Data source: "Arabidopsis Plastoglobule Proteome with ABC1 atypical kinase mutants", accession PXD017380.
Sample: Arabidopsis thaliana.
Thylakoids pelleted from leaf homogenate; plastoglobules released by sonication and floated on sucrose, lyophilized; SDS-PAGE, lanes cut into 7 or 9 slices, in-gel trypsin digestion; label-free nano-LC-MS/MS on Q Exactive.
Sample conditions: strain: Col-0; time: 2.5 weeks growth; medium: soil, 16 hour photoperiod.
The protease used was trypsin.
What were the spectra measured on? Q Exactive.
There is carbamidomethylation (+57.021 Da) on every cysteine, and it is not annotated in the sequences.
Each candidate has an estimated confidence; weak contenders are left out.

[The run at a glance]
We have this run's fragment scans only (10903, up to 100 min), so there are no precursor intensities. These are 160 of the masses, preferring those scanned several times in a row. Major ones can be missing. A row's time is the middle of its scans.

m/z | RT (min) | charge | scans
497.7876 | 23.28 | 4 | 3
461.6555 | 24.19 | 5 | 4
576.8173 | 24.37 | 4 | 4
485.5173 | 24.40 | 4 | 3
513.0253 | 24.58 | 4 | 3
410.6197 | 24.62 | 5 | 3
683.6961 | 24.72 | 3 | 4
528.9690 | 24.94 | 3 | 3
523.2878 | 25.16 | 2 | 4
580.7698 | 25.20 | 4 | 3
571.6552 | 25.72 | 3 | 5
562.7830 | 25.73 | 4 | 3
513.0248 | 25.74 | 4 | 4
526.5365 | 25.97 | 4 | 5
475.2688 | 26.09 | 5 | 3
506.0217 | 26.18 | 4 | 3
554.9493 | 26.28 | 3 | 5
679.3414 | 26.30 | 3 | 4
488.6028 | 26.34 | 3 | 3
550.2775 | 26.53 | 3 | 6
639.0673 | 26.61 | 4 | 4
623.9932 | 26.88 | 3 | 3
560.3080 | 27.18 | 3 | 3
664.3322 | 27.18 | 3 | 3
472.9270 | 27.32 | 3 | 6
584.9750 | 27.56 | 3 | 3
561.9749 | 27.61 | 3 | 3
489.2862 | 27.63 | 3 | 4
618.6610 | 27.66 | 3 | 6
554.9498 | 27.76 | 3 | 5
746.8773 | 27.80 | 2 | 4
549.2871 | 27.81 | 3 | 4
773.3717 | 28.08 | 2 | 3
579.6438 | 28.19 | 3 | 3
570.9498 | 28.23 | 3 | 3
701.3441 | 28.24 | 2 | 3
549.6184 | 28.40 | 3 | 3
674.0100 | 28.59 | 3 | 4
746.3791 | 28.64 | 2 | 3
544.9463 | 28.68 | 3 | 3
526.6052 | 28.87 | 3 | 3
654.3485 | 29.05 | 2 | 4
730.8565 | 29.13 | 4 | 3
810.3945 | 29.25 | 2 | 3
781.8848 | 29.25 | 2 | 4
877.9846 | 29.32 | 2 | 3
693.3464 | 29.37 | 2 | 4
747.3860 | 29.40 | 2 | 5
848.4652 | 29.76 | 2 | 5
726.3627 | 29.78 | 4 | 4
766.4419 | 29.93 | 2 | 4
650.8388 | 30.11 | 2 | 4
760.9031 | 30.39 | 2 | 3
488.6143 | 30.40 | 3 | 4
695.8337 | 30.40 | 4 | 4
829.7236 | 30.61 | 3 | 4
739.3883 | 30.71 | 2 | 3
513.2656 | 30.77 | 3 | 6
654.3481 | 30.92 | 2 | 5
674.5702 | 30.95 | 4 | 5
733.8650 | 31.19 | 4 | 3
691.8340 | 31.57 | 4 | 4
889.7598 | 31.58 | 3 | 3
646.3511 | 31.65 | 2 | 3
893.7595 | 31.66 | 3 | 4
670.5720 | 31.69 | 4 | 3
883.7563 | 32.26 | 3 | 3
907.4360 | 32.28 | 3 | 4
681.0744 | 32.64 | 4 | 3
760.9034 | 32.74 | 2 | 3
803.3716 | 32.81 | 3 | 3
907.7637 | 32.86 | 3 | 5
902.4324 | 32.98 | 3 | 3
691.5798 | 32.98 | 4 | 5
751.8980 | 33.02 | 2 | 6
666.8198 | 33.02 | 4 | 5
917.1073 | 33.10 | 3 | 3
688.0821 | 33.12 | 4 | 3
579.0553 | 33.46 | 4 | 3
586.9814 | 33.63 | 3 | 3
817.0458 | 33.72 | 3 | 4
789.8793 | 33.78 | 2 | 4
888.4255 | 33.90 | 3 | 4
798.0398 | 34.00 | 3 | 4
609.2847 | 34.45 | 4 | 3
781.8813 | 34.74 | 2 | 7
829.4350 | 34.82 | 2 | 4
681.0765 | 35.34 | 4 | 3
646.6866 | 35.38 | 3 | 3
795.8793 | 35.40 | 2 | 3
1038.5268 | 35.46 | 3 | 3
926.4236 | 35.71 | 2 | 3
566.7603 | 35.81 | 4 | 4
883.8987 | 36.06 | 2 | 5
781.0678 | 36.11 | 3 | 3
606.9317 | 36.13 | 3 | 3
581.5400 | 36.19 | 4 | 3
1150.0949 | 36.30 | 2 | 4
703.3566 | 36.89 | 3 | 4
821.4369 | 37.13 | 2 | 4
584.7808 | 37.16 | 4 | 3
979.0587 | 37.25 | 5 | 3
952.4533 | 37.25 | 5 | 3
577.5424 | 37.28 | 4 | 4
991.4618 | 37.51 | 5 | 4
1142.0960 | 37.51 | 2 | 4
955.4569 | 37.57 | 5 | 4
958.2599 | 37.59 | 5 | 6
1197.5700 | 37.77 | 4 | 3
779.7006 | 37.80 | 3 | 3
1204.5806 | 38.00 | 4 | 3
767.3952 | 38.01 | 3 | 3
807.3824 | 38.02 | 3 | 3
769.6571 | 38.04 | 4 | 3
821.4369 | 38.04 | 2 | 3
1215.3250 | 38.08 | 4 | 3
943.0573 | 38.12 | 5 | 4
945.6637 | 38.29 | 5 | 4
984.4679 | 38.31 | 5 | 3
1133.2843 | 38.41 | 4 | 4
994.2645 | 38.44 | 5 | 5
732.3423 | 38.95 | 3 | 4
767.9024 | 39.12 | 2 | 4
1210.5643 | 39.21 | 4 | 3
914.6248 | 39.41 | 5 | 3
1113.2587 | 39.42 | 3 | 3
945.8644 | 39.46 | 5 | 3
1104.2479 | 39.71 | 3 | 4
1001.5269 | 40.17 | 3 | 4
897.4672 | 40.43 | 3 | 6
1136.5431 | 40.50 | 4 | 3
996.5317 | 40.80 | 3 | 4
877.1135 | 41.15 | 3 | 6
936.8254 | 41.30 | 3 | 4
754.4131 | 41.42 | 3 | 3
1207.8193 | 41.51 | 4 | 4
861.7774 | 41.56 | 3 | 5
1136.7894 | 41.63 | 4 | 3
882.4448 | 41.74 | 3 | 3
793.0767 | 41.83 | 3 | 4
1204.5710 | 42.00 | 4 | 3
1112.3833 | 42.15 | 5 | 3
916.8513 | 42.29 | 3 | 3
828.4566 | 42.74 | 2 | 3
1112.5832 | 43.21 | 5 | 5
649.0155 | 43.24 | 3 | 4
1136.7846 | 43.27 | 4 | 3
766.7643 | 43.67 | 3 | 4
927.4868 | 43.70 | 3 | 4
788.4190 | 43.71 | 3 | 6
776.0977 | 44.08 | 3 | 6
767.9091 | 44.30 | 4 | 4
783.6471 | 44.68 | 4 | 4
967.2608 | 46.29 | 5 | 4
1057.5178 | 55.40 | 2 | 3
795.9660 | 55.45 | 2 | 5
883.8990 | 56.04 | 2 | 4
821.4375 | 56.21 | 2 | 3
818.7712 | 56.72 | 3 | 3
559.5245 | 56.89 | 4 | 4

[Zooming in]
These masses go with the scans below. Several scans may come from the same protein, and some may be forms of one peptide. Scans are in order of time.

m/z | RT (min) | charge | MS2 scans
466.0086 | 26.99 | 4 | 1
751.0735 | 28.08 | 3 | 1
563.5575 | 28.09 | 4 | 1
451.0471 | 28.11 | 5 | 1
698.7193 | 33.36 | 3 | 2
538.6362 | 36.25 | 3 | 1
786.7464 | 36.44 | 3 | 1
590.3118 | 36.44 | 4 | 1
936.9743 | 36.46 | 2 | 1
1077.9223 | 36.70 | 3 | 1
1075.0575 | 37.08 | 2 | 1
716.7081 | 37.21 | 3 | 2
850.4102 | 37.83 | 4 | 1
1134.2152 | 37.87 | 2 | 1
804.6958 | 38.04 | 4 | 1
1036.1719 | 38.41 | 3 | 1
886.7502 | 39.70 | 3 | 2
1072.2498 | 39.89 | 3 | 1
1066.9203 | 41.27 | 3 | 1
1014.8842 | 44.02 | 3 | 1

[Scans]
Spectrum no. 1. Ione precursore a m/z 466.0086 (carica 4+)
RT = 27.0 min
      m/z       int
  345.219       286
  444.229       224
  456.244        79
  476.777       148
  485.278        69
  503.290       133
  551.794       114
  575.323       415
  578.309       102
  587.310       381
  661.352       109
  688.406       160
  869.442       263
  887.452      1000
Peak labels: 345.219 -> y3 +PTK | 503.290 -> y5 +GT | 661.352 -> y7 +GT | 887.452 -> y9 +PE | 444.229 -> y9++ | 551.794 -> y11++ +SK | 587.310 -> y12++ +A | 575.323 -> b5 | 688.406 -> b6 +L | 485.278 -> y5-H2O | 869.442 -> y9-H2O | 578.309 -> y12-H2O++
Peptide call: FKALDLASKPEGTGTPTK
How sure: 0.90
Other contenders: -
Protein: Uncharacterized protein At2g37660, chloroplastic (At2g37660, O80934)

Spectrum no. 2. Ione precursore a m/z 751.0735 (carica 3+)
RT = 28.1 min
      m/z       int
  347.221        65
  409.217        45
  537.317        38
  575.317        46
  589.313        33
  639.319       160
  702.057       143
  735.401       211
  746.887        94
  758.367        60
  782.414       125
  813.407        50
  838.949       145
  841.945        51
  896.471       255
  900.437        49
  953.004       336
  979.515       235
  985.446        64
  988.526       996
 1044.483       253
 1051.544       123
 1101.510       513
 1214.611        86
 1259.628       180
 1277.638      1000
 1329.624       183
Relative to scan 1, the neutral mass is about 390.19 Da heavier. Recurring here: scan 1's b5. Shifted by that mass, divided by the ion's charge: that scan's y3 to 735.401 (y6 here), y7 to 1051.544 (y10 here), y9 to 1277.638 (y12 here), y9++ to 639.319 (y12++ here), y11++ to 746.887 (y14++ here).
Peak labels: 735.401 -> y6 | 1051.544 -> y10 | 1277.638 -> y12 +PE | 639.319 -> y12++ | 746.887 -> y14++ +SK | 782.414 -> y15++ +A | 838.949 -> y16++ +L | 896.471 -> y17++ +D | 953.004 -> y18++ +L | 988.526 -> y19++ +A | 575.317 -> b5 | 979.515 -> b19++ | 1259.628 -> y12-H2O
Peptide call: FKALDLASKPEGTGTPTKDFK
How sure: 0.99
Other contenders: -
Protein: Uncharacterized protein At2g37660, chloroplastic (At2g37660, O80934)

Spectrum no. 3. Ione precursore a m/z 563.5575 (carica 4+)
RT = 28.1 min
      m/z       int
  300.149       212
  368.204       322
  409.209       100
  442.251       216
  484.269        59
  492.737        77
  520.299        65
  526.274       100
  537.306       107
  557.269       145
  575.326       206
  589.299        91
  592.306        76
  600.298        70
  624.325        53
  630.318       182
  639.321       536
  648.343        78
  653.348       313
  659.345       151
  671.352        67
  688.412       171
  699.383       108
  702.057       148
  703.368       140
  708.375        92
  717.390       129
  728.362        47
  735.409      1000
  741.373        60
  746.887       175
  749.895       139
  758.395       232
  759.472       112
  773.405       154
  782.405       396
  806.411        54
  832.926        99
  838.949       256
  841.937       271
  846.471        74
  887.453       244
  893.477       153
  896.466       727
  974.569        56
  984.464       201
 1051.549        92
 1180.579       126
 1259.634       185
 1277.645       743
The same neutral mass as scan 2, in a different charge state and at about the same time. Shared peaks include that scan's y6, y10, y12, y12++, y14++, y15++, y16++ and y17++.
Peak labels: 409.209 -> y3 +DFK | 537.306 -> y4 +K | 735.409 -> y6 +PT | 368.204 -> y6++ | 893.477 -> y8 +GT | 1051.549 -> y10 +GT | 526.274 -> y10++ | 1180.579 -> y11 +E | 1277.645 -> y12 +P | 639.321 -> y12++ | 703.368 -> y13++ +K | 746.887 -> y14++ +S | 782.405 -> y15++ +A | 838.949 -> y16++ +L | 896.466 -> y17++ +D | 659.345 -> y19+++ +AL | 702.057 -> y20+++ +K | 575.326 -> b5 | 688.412 -> b6 +L | 846.471 -> b8 +AS | 974.569 -> b9 +K | 708.375 -> b14++ | 653.348 -> b19+++ | 717.390 -> y6-H2O | 1259.634 -> y12-H2O | 630.318 -> y12-H2O++ | 773.405 -> y15-H2O++ | 887.453 -> y17-H2O++ | 671.352 -> b13-NH3++ | 699.383 -> b14-H2O++ | 749.895 -> b15-H2O++ | 589.299 -> PTKDF internal
Peptide call: FKALDLASKPEGTGTPTKDFK
How sure: 0.99
Other contenders: -
Protein: Uncharacterized protein At2g37660, chloroplastic (At2g37660, O80934)

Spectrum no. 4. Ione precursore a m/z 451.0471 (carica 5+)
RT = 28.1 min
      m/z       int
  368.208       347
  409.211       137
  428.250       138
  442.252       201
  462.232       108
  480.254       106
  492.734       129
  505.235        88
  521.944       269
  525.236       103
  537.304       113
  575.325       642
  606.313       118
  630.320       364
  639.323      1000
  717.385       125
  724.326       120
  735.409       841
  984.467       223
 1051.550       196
Same neutral mass as scan 2, at another charge and at about the same time. Recurring here: scan 2's b5, y6, y10 and y12++.
Peak labels: 409.211 -> y3 +DFK | 537.304 -> y4 +K | 735.409 -> y6 +PT | 368.208 -> y6++ | 1051.550 -> y10 | 639.323 -> y12++ +PE | 521.944 -> y15+++ +ASK | 575.325 -> b5 | 630.320 -> y12-H2O++ | 428.250 -> KALD internal
Peptide call: FKALDLASKPEGTGTPTKDFK
How sure: 0.90
Other contenders: -
Protein: Uncharacterized protein At2g37660, chloroplastic (At2g37660, O80934)

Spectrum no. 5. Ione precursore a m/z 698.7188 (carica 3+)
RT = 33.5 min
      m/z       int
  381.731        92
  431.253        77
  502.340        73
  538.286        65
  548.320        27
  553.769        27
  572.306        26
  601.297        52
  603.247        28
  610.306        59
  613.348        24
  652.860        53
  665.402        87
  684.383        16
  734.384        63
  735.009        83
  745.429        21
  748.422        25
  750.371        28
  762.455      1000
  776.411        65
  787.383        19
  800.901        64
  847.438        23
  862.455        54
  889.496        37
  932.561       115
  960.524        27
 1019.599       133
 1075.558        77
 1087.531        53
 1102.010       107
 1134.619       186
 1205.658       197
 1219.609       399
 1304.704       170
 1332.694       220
Peak labels: 502.340 -> y4 | 665.402 -> y5 +Y | 762.455 -> y6 +P | 381.731 -> y6++ | 932.561 -> y8 +GI | 1019.599 -> y9 +S | 1134.619 -> y10 +D | 1205.658 -> y11 +A | 613.348 -> b5 | 776.411 -> b6 +Y | 889.496 -> b7 +L | 960.524 -> b8 +A | 1075.558 -> b9 +D | 538.286 -> b9++ | 1219.609 -> b11 +SG | 610.306 -> b11++ | 1332.694 -> b12 +I | 847.438 -> b15++ +PYT | 745.429 -> y6-NH3 | 601.297 -> b11-H2O++ | 1304.704 -> a12
Peptide call: RKAEQYLADSGIPYTIIR
How sure: 0.99
Other contenders: -
Protein: Uncharacterized protein At2g37660, chloroplastic (At2g37660, O80934)

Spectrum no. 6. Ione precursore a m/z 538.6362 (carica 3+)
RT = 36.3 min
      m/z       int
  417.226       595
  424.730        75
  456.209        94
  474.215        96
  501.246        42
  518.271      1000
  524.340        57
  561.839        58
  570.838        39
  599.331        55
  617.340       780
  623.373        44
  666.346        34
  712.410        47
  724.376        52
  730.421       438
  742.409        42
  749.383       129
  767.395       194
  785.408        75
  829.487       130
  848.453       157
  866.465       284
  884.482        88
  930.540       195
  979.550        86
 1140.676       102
Peak labels: 417.226 -> y5 | 518.271 -> y6 +T | 617.340 -> y7 +V | 730.421 -> y8 +L | 829.487 -> y9 +V | 930.540 -> y10 +T | 1140.676 -> y12 +PL | 570.838 -> y12++ | 474.215 -> b5 | 785.408 -> b8 +PLT | 884.482 -> b9 +V | 501.246 -> y6-NH3 | 599.331 -> y7-H2O | 712.410 -> y8-H2O | 561.839 -> y12-H2O++ | 456.209 -> b5-H2O | 666.346 -> b7-H2O | 767.395 -> b8-H2O | 866.465 -> b9-H2O | 979.550 -> b10-H2O
Peptide call: AATTEPLTVLVTGAGGR
How sure: 0.90
Other contenders: -
Protein: Uncharacterized protein At2g37660, chloroplastic (At2g37660, O80934)

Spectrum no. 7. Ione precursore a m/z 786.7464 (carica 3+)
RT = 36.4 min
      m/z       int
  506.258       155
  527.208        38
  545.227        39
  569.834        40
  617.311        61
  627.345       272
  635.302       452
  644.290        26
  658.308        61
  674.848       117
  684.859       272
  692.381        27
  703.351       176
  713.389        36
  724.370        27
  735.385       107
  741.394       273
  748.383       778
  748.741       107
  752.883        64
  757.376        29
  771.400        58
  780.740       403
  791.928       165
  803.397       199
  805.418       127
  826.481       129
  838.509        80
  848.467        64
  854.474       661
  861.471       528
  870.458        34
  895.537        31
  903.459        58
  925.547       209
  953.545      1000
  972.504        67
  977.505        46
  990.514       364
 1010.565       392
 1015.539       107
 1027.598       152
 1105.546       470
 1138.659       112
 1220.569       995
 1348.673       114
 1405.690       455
Peak labels: 506.258 -> y4 | 635.302 -> y5 +E | 748.383 -> y6 +L | 861.471 -> y7 +L | 990.514 -> y8 +E | 1105.546 -> y9 +D | 1220.569 -> y10 +D | 1348.673 -> y11 +K | 1405.690 -> y12 +G | 703.351 -> y12++ | 752.883 -> y13++ +V | 741.394 -> b7 | 854.474 -> b8 +L | 953.545 -> b9 +V | 1010.565 -> b10 +G | 1138.659 -> b11 +K | 569.834 -> b11++ | 627.345 -> b12++ +D | 684.859 -> b13++ +D | 977.505 -> b18++ | 972.504 -> y8-H2O | 724.370 -> b7-NH3 | 826.481 -> a8 | 925.547 -> a9 | 780.740 -> prec-H2O+++
Peptide call: DGGIRELLVGKDDELLETETR
How sure: 0.99
Other contenders: -
Protein: Uncharacterized protein At2g37660, chloroplastic (At2g37660, O80934)

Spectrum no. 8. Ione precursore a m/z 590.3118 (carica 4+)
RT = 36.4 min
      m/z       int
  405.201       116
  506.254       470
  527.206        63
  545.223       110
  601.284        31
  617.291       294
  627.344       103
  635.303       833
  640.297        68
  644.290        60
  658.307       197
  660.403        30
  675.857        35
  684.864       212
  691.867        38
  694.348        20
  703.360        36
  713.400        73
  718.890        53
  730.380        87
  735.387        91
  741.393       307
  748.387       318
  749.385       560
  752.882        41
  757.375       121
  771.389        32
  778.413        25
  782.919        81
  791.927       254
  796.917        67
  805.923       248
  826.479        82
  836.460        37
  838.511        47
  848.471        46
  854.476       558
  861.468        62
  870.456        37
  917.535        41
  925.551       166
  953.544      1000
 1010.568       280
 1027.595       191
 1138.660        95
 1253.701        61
The same neutral mass as scan 7, at another charge and at about the same time. Recurring here: that scan's b11, b12++, b13++, y4, y5, y6, y7 and y13++.
Peak labels: 506.254 -> y4 | 635.303 -> y5 +E | 748.387 -> y6 +L | 861.468 -> y7 +L | 752.882 -> y13++ | 741.393 -> b7 | 854.476 -> b8 +L | 953.544 -> b9 +V | 1010.568 -> b10 +G | 1138.660 -> b11 +K | 1253.701 -> b12 +D | 627.344 -> b12++ | 684.864 -> b13++ +D | 749.385 -> b14++ +E | 805.923 -> b15++ +L | 617.291 -> y5-H2O | 730.380 -> y6-H2O | 694.348 -> y12-H2O++ | 836.460 -> b8-H2O | 675.857 -> b13-H2O++ | 796.917 -> b15-H2O++ | 713.400 -> a7 | 826.479 -> a8 | 925.551 -> a9
Peptide call: DGGIRELLVGKDDELLETETR
How sure: 0.99
Other contenders: -
Protein: Uncharacterized protein At2g37660, chloroplastic (At2g37660, O80934)

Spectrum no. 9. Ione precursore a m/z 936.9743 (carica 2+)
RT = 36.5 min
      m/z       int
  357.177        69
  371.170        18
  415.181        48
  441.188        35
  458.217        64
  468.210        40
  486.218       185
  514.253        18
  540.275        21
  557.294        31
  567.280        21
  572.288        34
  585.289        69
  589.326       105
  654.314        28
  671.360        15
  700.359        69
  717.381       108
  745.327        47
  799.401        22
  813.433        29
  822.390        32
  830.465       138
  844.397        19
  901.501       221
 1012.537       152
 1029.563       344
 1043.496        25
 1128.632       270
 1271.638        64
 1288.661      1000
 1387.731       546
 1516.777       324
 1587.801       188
Peak labels: 589.326 -> y5 | 717.381 -> y6 +Q | 830.465 -> y7 +L | 901.501 -> y8 +A | 1029.563 -> y9 +Q | 1128.632 -> y10 +V | 1288.661 -> y11 +C | 1387.731 -> y12 +V | 1516.777 -> y13 +E | 1587.801 -> y14 +A | 357.177 -> b4 | 486.218 -> b5 +E | 585.289 -> b6 +V | 745.327 -> b7 +C | 844.397 -> b8 +V | 1043.496 -> b10 +QA | 572.288 -> y5-NH3 | 700.359 -> y6-NH3 | 813.433 -> y7-NH3 | 1012.537 -> y9-NH3 | 1271.638 -> y11-NH3 | 468.210 -> b5-H2O | 567.280 -> b6-H2O | 557.294 -> a6 | 415.181 -> DVAE internal
Peptide call: ADVAEVCVQALQLEEAK
How sure: 0.99
Other contenders: -
Protein: Uncharacterized protein At2g37660, chloroplastic (At2g37660, O80934)

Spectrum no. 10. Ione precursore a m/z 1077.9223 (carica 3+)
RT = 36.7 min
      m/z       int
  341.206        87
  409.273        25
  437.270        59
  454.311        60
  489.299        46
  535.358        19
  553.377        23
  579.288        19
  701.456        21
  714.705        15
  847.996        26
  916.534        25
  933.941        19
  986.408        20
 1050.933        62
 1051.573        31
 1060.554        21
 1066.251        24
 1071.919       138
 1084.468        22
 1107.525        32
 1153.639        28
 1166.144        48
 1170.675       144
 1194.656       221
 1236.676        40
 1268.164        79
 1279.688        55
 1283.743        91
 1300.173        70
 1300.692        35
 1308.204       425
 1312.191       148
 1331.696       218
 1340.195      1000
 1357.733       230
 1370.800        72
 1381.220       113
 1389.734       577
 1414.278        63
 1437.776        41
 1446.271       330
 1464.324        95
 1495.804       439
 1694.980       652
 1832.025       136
Peak labels: 489.299 -> y3 +WKR | 701.456 -> y5 +LV | 1170.675 -> y10 | 1283.743 -> y11 +I | 1370.800 -> y12 +S | 1694.980 -> y15 +PLN | 847.996 -> y15++ | 1832.025 -> y16 +H | 916.534 -> y16++ | 1166.144 -> y21++ | 1194.656 -> y22++ +G | 1268.164 -> y23++ +M(ox) | 1340.195 -> y25++ +GS | 1389.734 -> y26++ +V | 1446.271 -> y27++ +L | 1495.804 -> y28++ +V | 454.311 -> b4 | 553.377 -> b5 +V | 1153.639 -> y10-NH3 | 1308.204 -> y25-CH4SO++ | 1331.696 -> y25-NH3++ | 1357.733 -> y26-CH4SO++ | 1381.220 -> y26-NH3++ | 1414.278 -> y27-CH4SO++ | 1437.776 -> y27-NH3++ | 437.270 -> b4-NH3 | 535.358 -> b5-H2O | 1071.919 -> prec-H2O+++
Peptide call: QIVLVGSM(ox)GGTNINHPLNSIGNANILVWKR
How sure: 0.90
Other contenders: -
Protein: Uncharacterized protein At2g37660, chloroplastic (At2g37660, O80934)

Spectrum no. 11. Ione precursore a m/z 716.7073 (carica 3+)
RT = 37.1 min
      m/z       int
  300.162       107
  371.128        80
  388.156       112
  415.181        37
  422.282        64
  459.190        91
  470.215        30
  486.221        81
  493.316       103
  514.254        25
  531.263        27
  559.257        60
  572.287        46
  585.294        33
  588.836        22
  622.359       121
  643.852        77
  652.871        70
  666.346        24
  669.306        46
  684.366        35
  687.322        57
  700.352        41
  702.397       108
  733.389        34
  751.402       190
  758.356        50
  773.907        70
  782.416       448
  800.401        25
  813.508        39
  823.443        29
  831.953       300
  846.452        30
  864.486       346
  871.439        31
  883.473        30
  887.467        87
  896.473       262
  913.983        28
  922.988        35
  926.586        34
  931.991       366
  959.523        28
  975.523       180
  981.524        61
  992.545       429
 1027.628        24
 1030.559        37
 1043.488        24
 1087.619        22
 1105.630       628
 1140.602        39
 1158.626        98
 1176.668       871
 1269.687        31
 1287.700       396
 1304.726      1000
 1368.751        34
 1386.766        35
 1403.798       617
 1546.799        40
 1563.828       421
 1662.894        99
Relative to scan 9, this peptide measures about 275.17 Da heavier. Shared peaks include that scan's b5, b6 and b10. Moved by the same mass: scan 9's y5 to 864.486 (y7 here), y6 to 992.545 (y8 here), y7 to 1105.630 (y9 here), y8 to 1176.668 (y10 here), y9 to 1304.726 (y11 here).
Peak labels: 422.282 -> y3 +KFK | 493.316 -> y4 +A | 622.359 -> y5 +E | 751.402 -> y6 +E | 864.486 -> y7 +L | 992.545 -> y8 +Q | 1105.630 -> y9 +L | 1176.668 -> y10 +A | 588.836 -> y10++ | 1304.726 -> y11 +Q | 652.871 -> y11++ | 1403.798 -> y12 +V | 702.397 -> y12++ | 1563.828 -> y13 +C | 782.416 -> y13++ | 1662.894 -> y14 +V | 831.953 -> y14++ | 896.473 -> y15++ +E | 931.991 -> y16++ +A | 981.524 -> y17++ +V | 486.221 -> b5 | 585.294 -> b6 +V | 1043.488 -> b10 | 733.389 -> y6-H2O | 975.523 -> y8-NH3 | 1087.619 -> y9-H2O | 1287.700 -> y11-NH3 | 1386.766 -> y12-NH3 | 1546.799 -> y13-NH3 | 773.907 -> y13-NH3++ | 823.443 -> y14-NH3++ | 887.467 -> y15-H2O++ | 922.988 -> y16-H2O++ | 415.181 -> DVAE internal
Peptide call: ADVAEVCVQALQLEEAKFK
How sure: 0.99
Other contenders: -
Protein: Uncharacterized protein At2g37660, chloroplastic (At2g37660, O80934)

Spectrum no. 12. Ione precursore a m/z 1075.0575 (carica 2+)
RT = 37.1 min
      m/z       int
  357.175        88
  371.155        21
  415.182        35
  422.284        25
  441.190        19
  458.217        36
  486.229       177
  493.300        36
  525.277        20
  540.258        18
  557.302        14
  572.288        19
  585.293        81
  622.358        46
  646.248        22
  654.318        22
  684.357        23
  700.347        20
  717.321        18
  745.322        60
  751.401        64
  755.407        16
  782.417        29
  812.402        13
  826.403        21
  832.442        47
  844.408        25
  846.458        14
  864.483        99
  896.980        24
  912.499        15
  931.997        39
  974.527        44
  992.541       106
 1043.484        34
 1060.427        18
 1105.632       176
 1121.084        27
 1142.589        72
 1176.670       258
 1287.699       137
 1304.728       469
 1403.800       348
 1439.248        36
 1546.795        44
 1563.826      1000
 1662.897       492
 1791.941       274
Peak labels: 422.284 -> y3 +KFK | 622.358 -> y5 +EA | 751.401 -> y6 +E | 864.483 -> y7 +L | 992.541 -> y8 +Q | 1105.632 -> y9 +L | 1176.670 -> y10 +A | 1304.728 -> y11 +Q | 1403.800 -> y12 +V | 1563.826 -> y13 +C | 782.417 -> y13++ | 1662.897 -> y14 +V | 1791.941 -> y15 +E | 931.997 -> y16++ +A | 357.175 -> b4 | 486.229 -> b5 +E | 585.293 -> b6 +V | 745.322 -> b7 +C | 1043.484 -> b10 +VQA | 974.527 -> y8-H2O | 1287.699 -> y11-NH3 | 1546.795 -> y13-NH3 | 415.182 -> DVAE internal
Peptide call: ADVAEVCVQALQLEEAKFK as its M+1 isotope
How sure: 0.99
Other contenders: -
Protein: Uncharacterized protein At2g37660, chloroplastic (At2g37660, O80934)

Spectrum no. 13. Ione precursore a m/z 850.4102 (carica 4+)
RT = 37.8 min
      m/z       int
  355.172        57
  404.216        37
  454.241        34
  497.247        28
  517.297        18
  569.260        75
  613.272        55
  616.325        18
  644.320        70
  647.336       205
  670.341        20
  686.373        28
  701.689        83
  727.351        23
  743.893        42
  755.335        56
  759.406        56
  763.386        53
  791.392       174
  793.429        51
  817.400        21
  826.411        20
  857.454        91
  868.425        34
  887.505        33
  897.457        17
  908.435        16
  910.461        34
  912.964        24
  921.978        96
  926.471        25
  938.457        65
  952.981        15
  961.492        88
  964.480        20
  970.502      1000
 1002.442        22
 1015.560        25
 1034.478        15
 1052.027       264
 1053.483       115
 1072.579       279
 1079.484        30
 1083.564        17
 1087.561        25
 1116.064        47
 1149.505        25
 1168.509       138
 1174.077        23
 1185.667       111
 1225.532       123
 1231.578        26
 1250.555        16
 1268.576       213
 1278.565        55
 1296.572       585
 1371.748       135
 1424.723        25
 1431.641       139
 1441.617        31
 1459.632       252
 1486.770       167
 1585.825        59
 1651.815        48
Peak labels: 404.216 -> y4 | 517.297 -> y5 +I | 759.406 -> y7 +NQ | 887.505 -> y8 +K | 1015.560 -> y9 +Q | 1072.579 -> y10 +G | 1185.667 -> y11 +I | 1371.748 -> y12 +W | 686.373 -> y12++ | 1486.770 -> y13 +D | 743.893 -> y13++ | 1585.825 -> y14 +V | 793.429 -> y14++ | 857.454 -> y15++ +Q | 921.978 -> y16++ +E | 970.502 -> y17++ +P | 647.336 -> y17+++ | 1052.027 -> y18++ +Y | 701.689 -> y18+++ | 1087.561 -> y19++ +A | 1116.064 -> y20++ +G | 497.247 -> b5 | 644.320 -> b6 +F | 791.392 -> b7 +F | 938.457 -> b8 +F | 1053.483 -> b9 +D | 1168.509 -> b10 +D | 1225.532 -> b11 +G | 613.272 -> b11++ | 1296.572 -> b12 +A | 1459.632 -> b13 +Y | 912.964 -> y16-H2O++ | 961.492 -> y17-H2O++ | 1278.565 -> b12-H2O | 1441.617 -> b13-H2O | 616.325 -> a6 | 910.461 -> a8 | 1268.576 -> a12 | 1431.641 -> a13 | 569.260 -> PEQVD internal | 755.335 -> PEQVDW internal
Peptide call: GGRPEFFFDDGAYPEQVDWIGQKNQIDAAK
How sure: 0.99
Other contenders: -
Protein: Uncharacterized protein At2g37660, chloroplastic (At2g37660, O80934)

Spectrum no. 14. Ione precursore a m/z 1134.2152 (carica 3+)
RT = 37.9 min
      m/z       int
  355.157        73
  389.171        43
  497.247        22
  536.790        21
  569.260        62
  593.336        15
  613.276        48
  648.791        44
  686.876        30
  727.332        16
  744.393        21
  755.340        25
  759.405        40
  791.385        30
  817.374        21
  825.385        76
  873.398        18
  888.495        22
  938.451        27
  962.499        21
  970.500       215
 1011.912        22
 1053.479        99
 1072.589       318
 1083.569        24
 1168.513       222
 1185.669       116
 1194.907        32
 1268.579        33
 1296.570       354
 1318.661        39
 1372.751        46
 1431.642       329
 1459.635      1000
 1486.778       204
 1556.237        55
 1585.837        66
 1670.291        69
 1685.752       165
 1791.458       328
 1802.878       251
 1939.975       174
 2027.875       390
Peak labels: 759.405 -> y7 | 1072.589 -> y10 +GQK | 536.790 -> y10++ | 1185.669 -> y11 +I | 593.336 -> y11++ | 1486.778 -> y13 +DW | 1585.837 -> y14 +V | 1939.975 -> y17 +PEQ | 970.500 -> y17++ | 497.247 -> b5 | 791.385 -> b7 +FF | 938.451 -> b8 +F | 1053.479 -> b9 +D | 1168.513 -> b10 +D | 613.276 -> b11++ +G | 1296.570 -> b12 +A | 648.791 -> b12++ | 1459.635 -> b13 +Y | 1685.752 -> b15 +PE | 2027.875 -> b18 +QVD | 1556.237 -> y27-NH3++ | 1268.579 -> a12 | 1431.642 -> a13 | 569.260 -> PEQVD internal | 755.340 -> PEQVDW internal
Peptide call: GGRPEFFFDDGAYPEQVDWIGQKNQIDAAK as its M+2 isotope
How sure: 0.99
Other contenders: -
Protein: Uncharacterized protein At2g37660, chloroplastic (At2g37660, O80934)

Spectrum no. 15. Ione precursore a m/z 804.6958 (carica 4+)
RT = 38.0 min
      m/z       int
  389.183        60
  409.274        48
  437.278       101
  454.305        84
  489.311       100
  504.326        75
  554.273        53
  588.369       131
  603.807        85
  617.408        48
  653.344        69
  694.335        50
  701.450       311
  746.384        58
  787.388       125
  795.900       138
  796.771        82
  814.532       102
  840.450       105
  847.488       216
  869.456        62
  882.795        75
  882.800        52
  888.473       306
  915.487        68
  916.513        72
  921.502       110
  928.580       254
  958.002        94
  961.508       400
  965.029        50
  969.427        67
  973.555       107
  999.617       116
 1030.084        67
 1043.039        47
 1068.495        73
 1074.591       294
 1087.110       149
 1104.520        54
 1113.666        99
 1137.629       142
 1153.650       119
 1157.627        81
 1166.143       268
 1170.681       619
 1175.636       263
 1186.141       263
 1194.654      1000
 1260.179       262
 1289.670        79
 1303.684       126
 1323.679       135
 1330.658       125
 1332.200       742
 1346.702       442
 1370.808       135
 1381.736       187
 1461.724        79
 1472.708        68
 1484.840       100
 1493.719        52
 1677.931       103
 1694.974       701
Relative to scan 10, the neutral mass is about 15.99 Da lighter. Recurring here: scan 10's b4, y5, y10, y12, y15, y16++, y21++ and y22++. Moved by the same mass, divided by the ion's charge: that scan's y23++ to 1260.179, y25++ to 1332.200, y26++ to 1381.736.
Peak labels: 588.369 -> y4 | 701.450 -> y5 +L | 814.532 -> y6 +I | 928.580 -> y7 +N | 999.617 -> y8 +A | 1113.666 -> y9 +N | 1170.681 -> y10 +G | 1370.808 -> y12 +SI | 1484.840 -> y13 +N | 1694.974 -> y15 +PL | 916.513 -> y16++ +H | 973.555 -> y17++ +N | 1030.084 -> y18++ +I | 1087.110 -> y19++ +N | 1137.629 -> y20++ +T | 1166.143 -> y21++ +G | 1194.654 -> y22++ +G | 796.771 -> y22+++ | 1260.179 -> y23++ +M | 840.450 -> y23+++ | 1303.684 -> y24++ +S | 869.456 -> y24+++ | 1332.200 -> y25++ +G | 888.473 -> y25+++ | 1381.736 -> y26++ +V | 921.502 -> y26+++ | 454.305 -> b4 | 1153.650 -> y10-NH3 | 1677.931 -> y15-NH3 | 965.029 -> y17-NH3++ | 1157.627 -> y21-NH3++ | 1186.141 -> y22-NH3++ | 1323.679 -> y25-NH3++ | 437.278 -> b4-NH3 | 958.002 -> b19-H2O++ | 1043.039 -> b21-H2O++
Peptide call: QIVLVGSMGGTNINHPLNSIGNANILVWKR
How sure: 0.99
Other contenders: -
Protein: Uncharacterized protein At2g37660, chloroplastic (At2g37660, O80934)

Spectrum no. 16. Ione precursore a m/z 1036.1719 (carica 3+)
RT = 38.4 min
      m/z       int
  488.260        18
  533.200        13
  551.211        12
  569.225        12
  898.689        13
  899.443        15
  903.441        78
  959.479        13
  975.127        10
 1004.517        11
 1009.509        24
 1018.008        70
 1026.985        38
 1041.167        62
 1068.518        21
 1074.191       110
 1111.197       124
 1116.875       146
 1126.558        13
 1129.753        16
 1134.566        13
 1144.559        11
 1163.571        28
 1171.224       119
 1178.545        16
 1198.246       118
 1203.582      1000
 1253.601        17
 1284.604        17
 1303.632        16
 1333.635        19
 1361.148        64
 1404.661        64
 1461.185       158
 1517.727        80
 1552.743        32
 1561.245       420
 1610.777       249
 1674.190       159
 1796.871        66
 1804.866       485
Peak labels: -
Peptide call: unidentified

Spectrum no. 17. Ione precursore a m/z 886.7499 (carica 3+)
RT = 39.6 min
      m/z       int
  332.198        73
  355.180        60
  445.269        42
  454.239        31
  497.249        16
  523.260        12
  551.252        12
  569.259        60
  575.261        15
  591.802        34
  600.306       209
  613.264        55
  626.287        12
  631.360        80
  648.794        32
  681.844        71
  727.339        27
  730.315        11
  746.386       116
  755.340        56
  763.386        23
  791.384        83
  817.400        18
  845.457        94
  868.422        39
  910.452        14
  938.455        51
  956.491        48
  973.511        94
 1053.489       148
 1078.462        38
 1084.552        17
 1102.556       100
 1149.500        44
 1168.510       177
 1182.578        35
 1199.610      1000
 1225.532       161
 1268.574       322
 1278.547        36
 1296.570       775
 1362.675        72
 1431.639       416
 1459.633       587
Against scan 13, this peptide measures about 740.38 Da lighter. Shared peaks include that scan's b7, b8, b9, b10, b11, b11++, b12 and b13. Shifted by that mass, divided by the ion's charge: that scan's y10 to 332.198 (y3 here), y12 to 631.360 (y5 here), y13 to 746.386 (y6 here), y14 to 845.457 (y7 here), y17++ to 600.306 (y10++ here).
Peak labels: 332.198 -> y3 +GQK | 631.360 -> y5 +WI | 746.386 -> y6 +D | 845.457 -> y7 +V | 973.511 -> y8 +Q | 1102.556 -> y9 +E | 1199.610 -> y10 +P | 600.306 -> y10++ | 1362.675 -> y11 +Y | 681.844 -> y11++ | 497.249 -> b5 | 791.384 -> b7 +FF | 938.455 -> b8 +F | 1053.489 -> b9 +D | 1168.510 -> b10 +D | 1225.532 -> b11 +G | 613.264 -> b11++ | 1296.570 -> b12 +A | 648.794 -> b12++ | 1459.633 -> b13 +Y | 730.315 -> b13++ | 956.491 -> y8-NH3 | 1084.552 -> y9-H2O | 1182.578 -> y10-NH3 | 591.802 -> y10-NH3++ | 1278.547 -> b12-H2O | 763.386 -> a7 | 1268.574 -> a12 | 1431.639 -> a13 | 569.259 -> PEQVD internal | 755.340 -> PEQVDW internal
Peptide call: GGRPEFFFDDGAYPEQVDWIGQK
How sure: 0.99
Other contenders: -
Protein: Uncharacterized protein At2g37660, chloroplastic (At2g37660, O80934)

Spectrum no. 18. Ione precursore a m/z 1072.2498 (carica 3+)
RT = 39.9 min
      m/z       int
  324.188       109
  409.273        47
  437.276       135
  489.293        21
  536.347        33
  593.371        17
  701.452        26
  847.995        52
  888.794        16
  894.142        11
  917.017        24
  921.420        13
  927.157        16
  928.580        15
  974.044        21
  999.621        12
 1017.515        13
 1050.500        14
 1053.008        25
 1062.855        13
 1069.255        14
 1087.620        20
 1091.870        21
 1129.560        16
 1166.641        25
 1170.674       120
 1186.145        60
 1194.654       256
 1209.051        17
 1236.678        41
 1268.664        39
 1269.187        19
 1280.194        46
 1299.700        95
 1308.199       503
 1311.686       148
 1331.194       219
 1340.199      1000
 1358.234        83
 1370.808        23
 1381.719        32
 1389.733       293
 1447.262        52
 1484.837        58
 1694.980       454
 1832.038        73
Compared with scan 10, this peptide measures about 17.02 Da lighter. The peaks in common include scan 10's y10, y12, y15, y15++, y16, y22++, y25++ and y26++. Moved by the same mass: scan 10's b5 to 536.347.
Peak labels: 489.293 -> y3 +WKR | 701.452 -> y5 +LV | 928.580 -> y7 +NI | 999.621 -> y8 +A | 1170.674 -> y10 +GN | 1370.808 -> y12 +SI | 1484.837 -> y13 +N | 1694.980 -> y15 +PL | 847.995 -> y15++ | 1832.038 -> y16 +H | 1194.654 -> y22++ | 1311.686 -> y24++ +SM(ox) | 1340.199 -> y25++ +G | 1389.733 -> y26++ +V | 324.188 -> b3 +(pyro)-QIV | 437.276 -> b4 +L | 536.347 -> b5 +V | 593.371 -> b6 +G | 1186.145 -> y22-NH3++ | 1308.199 -> y25-CH4SO++ | 1331.194 -> y25-H2O++
Peptide call: (pyro)-QIVLVGSM(ox)GGTNINHPLNSIGNANILVWKR
How sure: 0.90
Other contenders: -
Protein: Uncharacterized protein At2g37660, chloroplastic (At2g37660, O80934)

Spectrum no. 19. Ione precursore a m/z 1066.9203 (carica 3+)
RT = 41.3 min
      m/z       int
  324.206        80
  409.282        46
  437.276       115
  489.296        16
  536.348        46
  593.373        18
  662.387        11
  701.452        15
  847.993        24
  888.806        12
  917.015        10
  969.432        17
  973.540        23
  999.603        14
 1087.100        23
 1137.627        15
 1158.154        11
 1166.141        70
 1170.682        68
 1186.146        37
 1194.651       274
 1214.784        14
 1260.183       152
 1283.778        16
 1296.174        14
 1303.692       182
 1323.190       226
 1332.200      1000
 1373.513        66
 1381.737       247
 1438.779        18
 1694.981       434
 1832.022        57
Relative to scan 18, this peptide measures about 15.99 Da lighter. The peaks in common include scan 18's y3, y5, y8, y10, y15, y15++, y16 and y22++. Moved by the same mass, divided by the ion's charge: that scan's y24++ to 1303.692, y25++ to 1332.200, y26++ to 1381.737.
Peak labels: 489.296 -> y3 +WKR | 701.452 -> y5 +LV | 999.603 -> y8 +ANI | 1170.682 -> y10 +GN | 1283.778 -> y11 +I | 1694.981 -> y15 | 847.993 -> y15++ | 1832.022 -> y16 +H | 973.540 -> y17++ +N | 1087.100 -> y19++ +NI | 1137.627 -> y20++ +T | 1166.141 -> y21++ +G | 1194.651 -> y22++ +G | 1260.183 -> y23++ +M | 1303.692 -> y24++ +S | 1332.200 -> y25++ +G | 1381.737 -> y26++ +V | 437.276 -> b4 | 536.348 -> b5 +V | 593.373 -> b6 +G | 1186.146 -> y22-NH3++ | 1323.190 -> y25-H2O++ | 662.387 -> b7-H2O | 409.282 -> a4
Peptide call: (pyro)-QIVLVGSMGGTNINHPLNSIGNANILVWKR
How sure: 0.99
Other contenders: -
Protein: Uncharacterized protein At2g37660, chloroplastic (At2g37660, O80934)

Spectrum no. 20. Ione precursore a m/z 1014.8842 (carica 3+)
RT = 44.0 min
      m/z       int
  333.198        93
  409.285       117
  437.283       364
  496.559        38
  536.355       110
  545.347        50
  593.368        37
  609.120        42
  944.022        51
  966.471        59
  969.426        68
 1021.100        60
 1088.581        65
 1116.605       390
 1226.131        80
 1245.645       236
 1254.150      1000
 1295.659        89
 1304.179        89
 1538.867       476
Relative to scan 19, the neutral mass is about 156.11 Da lighter. Shared peaks include scan 19's b4, b5 and b6. Moved by the same mass, divided by the ion's charge: scan 19's y5 to 545.347 (y4 here), y15 to 1538.867 (y14 here), y22++ to 1116.605 (y21++ here), y25++ to 1254.150 (y24++ here).
Peak labels: 333.198 -> y2 +WK | 545.347 -> y4 +LV | 1538.867 -> y14 | 1116.605 -> y21++ | 1254.150 -> y24++ +GSM | 437.283 -> b4 | 536.355 -> b5 +V | 593.368 -> b6 +G | 1245.645 -> y24-NH3++ | 409.285 -> a4
Peptide call: (pyro)-QIVLVGSMGGTNINHPLNSIGNANILVWK
How sure: 0.90
Other contenders: -
Protein: Uncharacterized protein At2g37660, chloroplastic (At2g37660, O80934)

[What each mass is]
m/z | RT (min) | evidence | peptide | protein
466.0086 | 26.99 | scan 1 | FKALDLASKPEGTGTPTK | At2g37660
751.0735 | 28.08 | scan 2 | FKALDLASKPEGTGTPTKDFK | At2g37660
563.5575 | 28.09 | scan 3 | FKALDLASKPEGTGTPTKDFK | At2g37660
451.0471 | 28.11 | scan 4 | FKALDLASKPEGTGTPTKDFK | At2g37660
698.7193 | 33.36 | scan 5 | RKAEQYLADSGIPYTIIR | At2g37660
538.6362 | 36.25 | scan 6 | AATTEPLTVLVTGAGGR | At2g37660
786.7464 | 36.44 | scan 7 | DGGIRELLVGKDDELLETETR | At2g37660
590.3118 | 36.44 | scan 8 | DGGIRELLVGKDDELLETETR | At2g37660
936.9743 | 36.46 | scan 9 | ADVAEVCVQALQLEEAK | At2g37660
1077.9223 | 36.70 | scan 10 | QIVLVGSM(ox)GGTNINHPLNSIGNANILVWKR | At2g37660
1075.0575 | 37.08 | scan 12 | ADVAEVCVQALQLEEAKFK as its M+1 isotope | At2g37660
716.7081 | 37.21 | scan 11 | ADVAEVCVQALQLEEAKFK | At2g37660
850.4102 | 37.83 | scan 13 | GGRPEFFFDDGAYPEQVDWIGQKNQIDAAK | At2g37660
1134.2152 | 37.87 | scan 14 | GGRPEFFFDDGAYPEQVDWIGQKNQIDAAK as its M+2 isotope | At2g37660
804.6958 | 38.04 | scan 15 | QIVLVGSMGGTNINHPLNSIGNANILVWKR | At2g37660
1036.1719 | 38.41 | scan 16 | unlabelled | -
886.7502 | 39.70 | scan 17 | GGRPEFFFDDGAYPEQVDWIGQK | At2g37660
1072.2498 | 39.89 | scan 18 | (pyro)-QIVLVGSM(ox)GGTNINHPLNSIGNANILVWKR | At2g37660
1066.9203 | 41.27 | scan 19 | (pyro)-QIVLVGSMGGTNINHPLNSIGNANILVWKR | At2g37660
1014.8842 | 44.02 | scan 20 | (pyro)-QIVLVGSMGGTNINHPLNSIGNANILVWK | At2g37660

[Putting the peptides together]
- Scans 1, 2, 3, 4, 5, 6, 7, 8, 9, 10, 11, 12, 13, 14, 15, 17, 18, 19 and 20: 11 peptides of Uncharacterized protein At2g37660, chloroplastic (At2g37660, O80934). These scans cover residues 71-87, 164-193, 199-245, 253-273 and 278-315 of its 325 residues.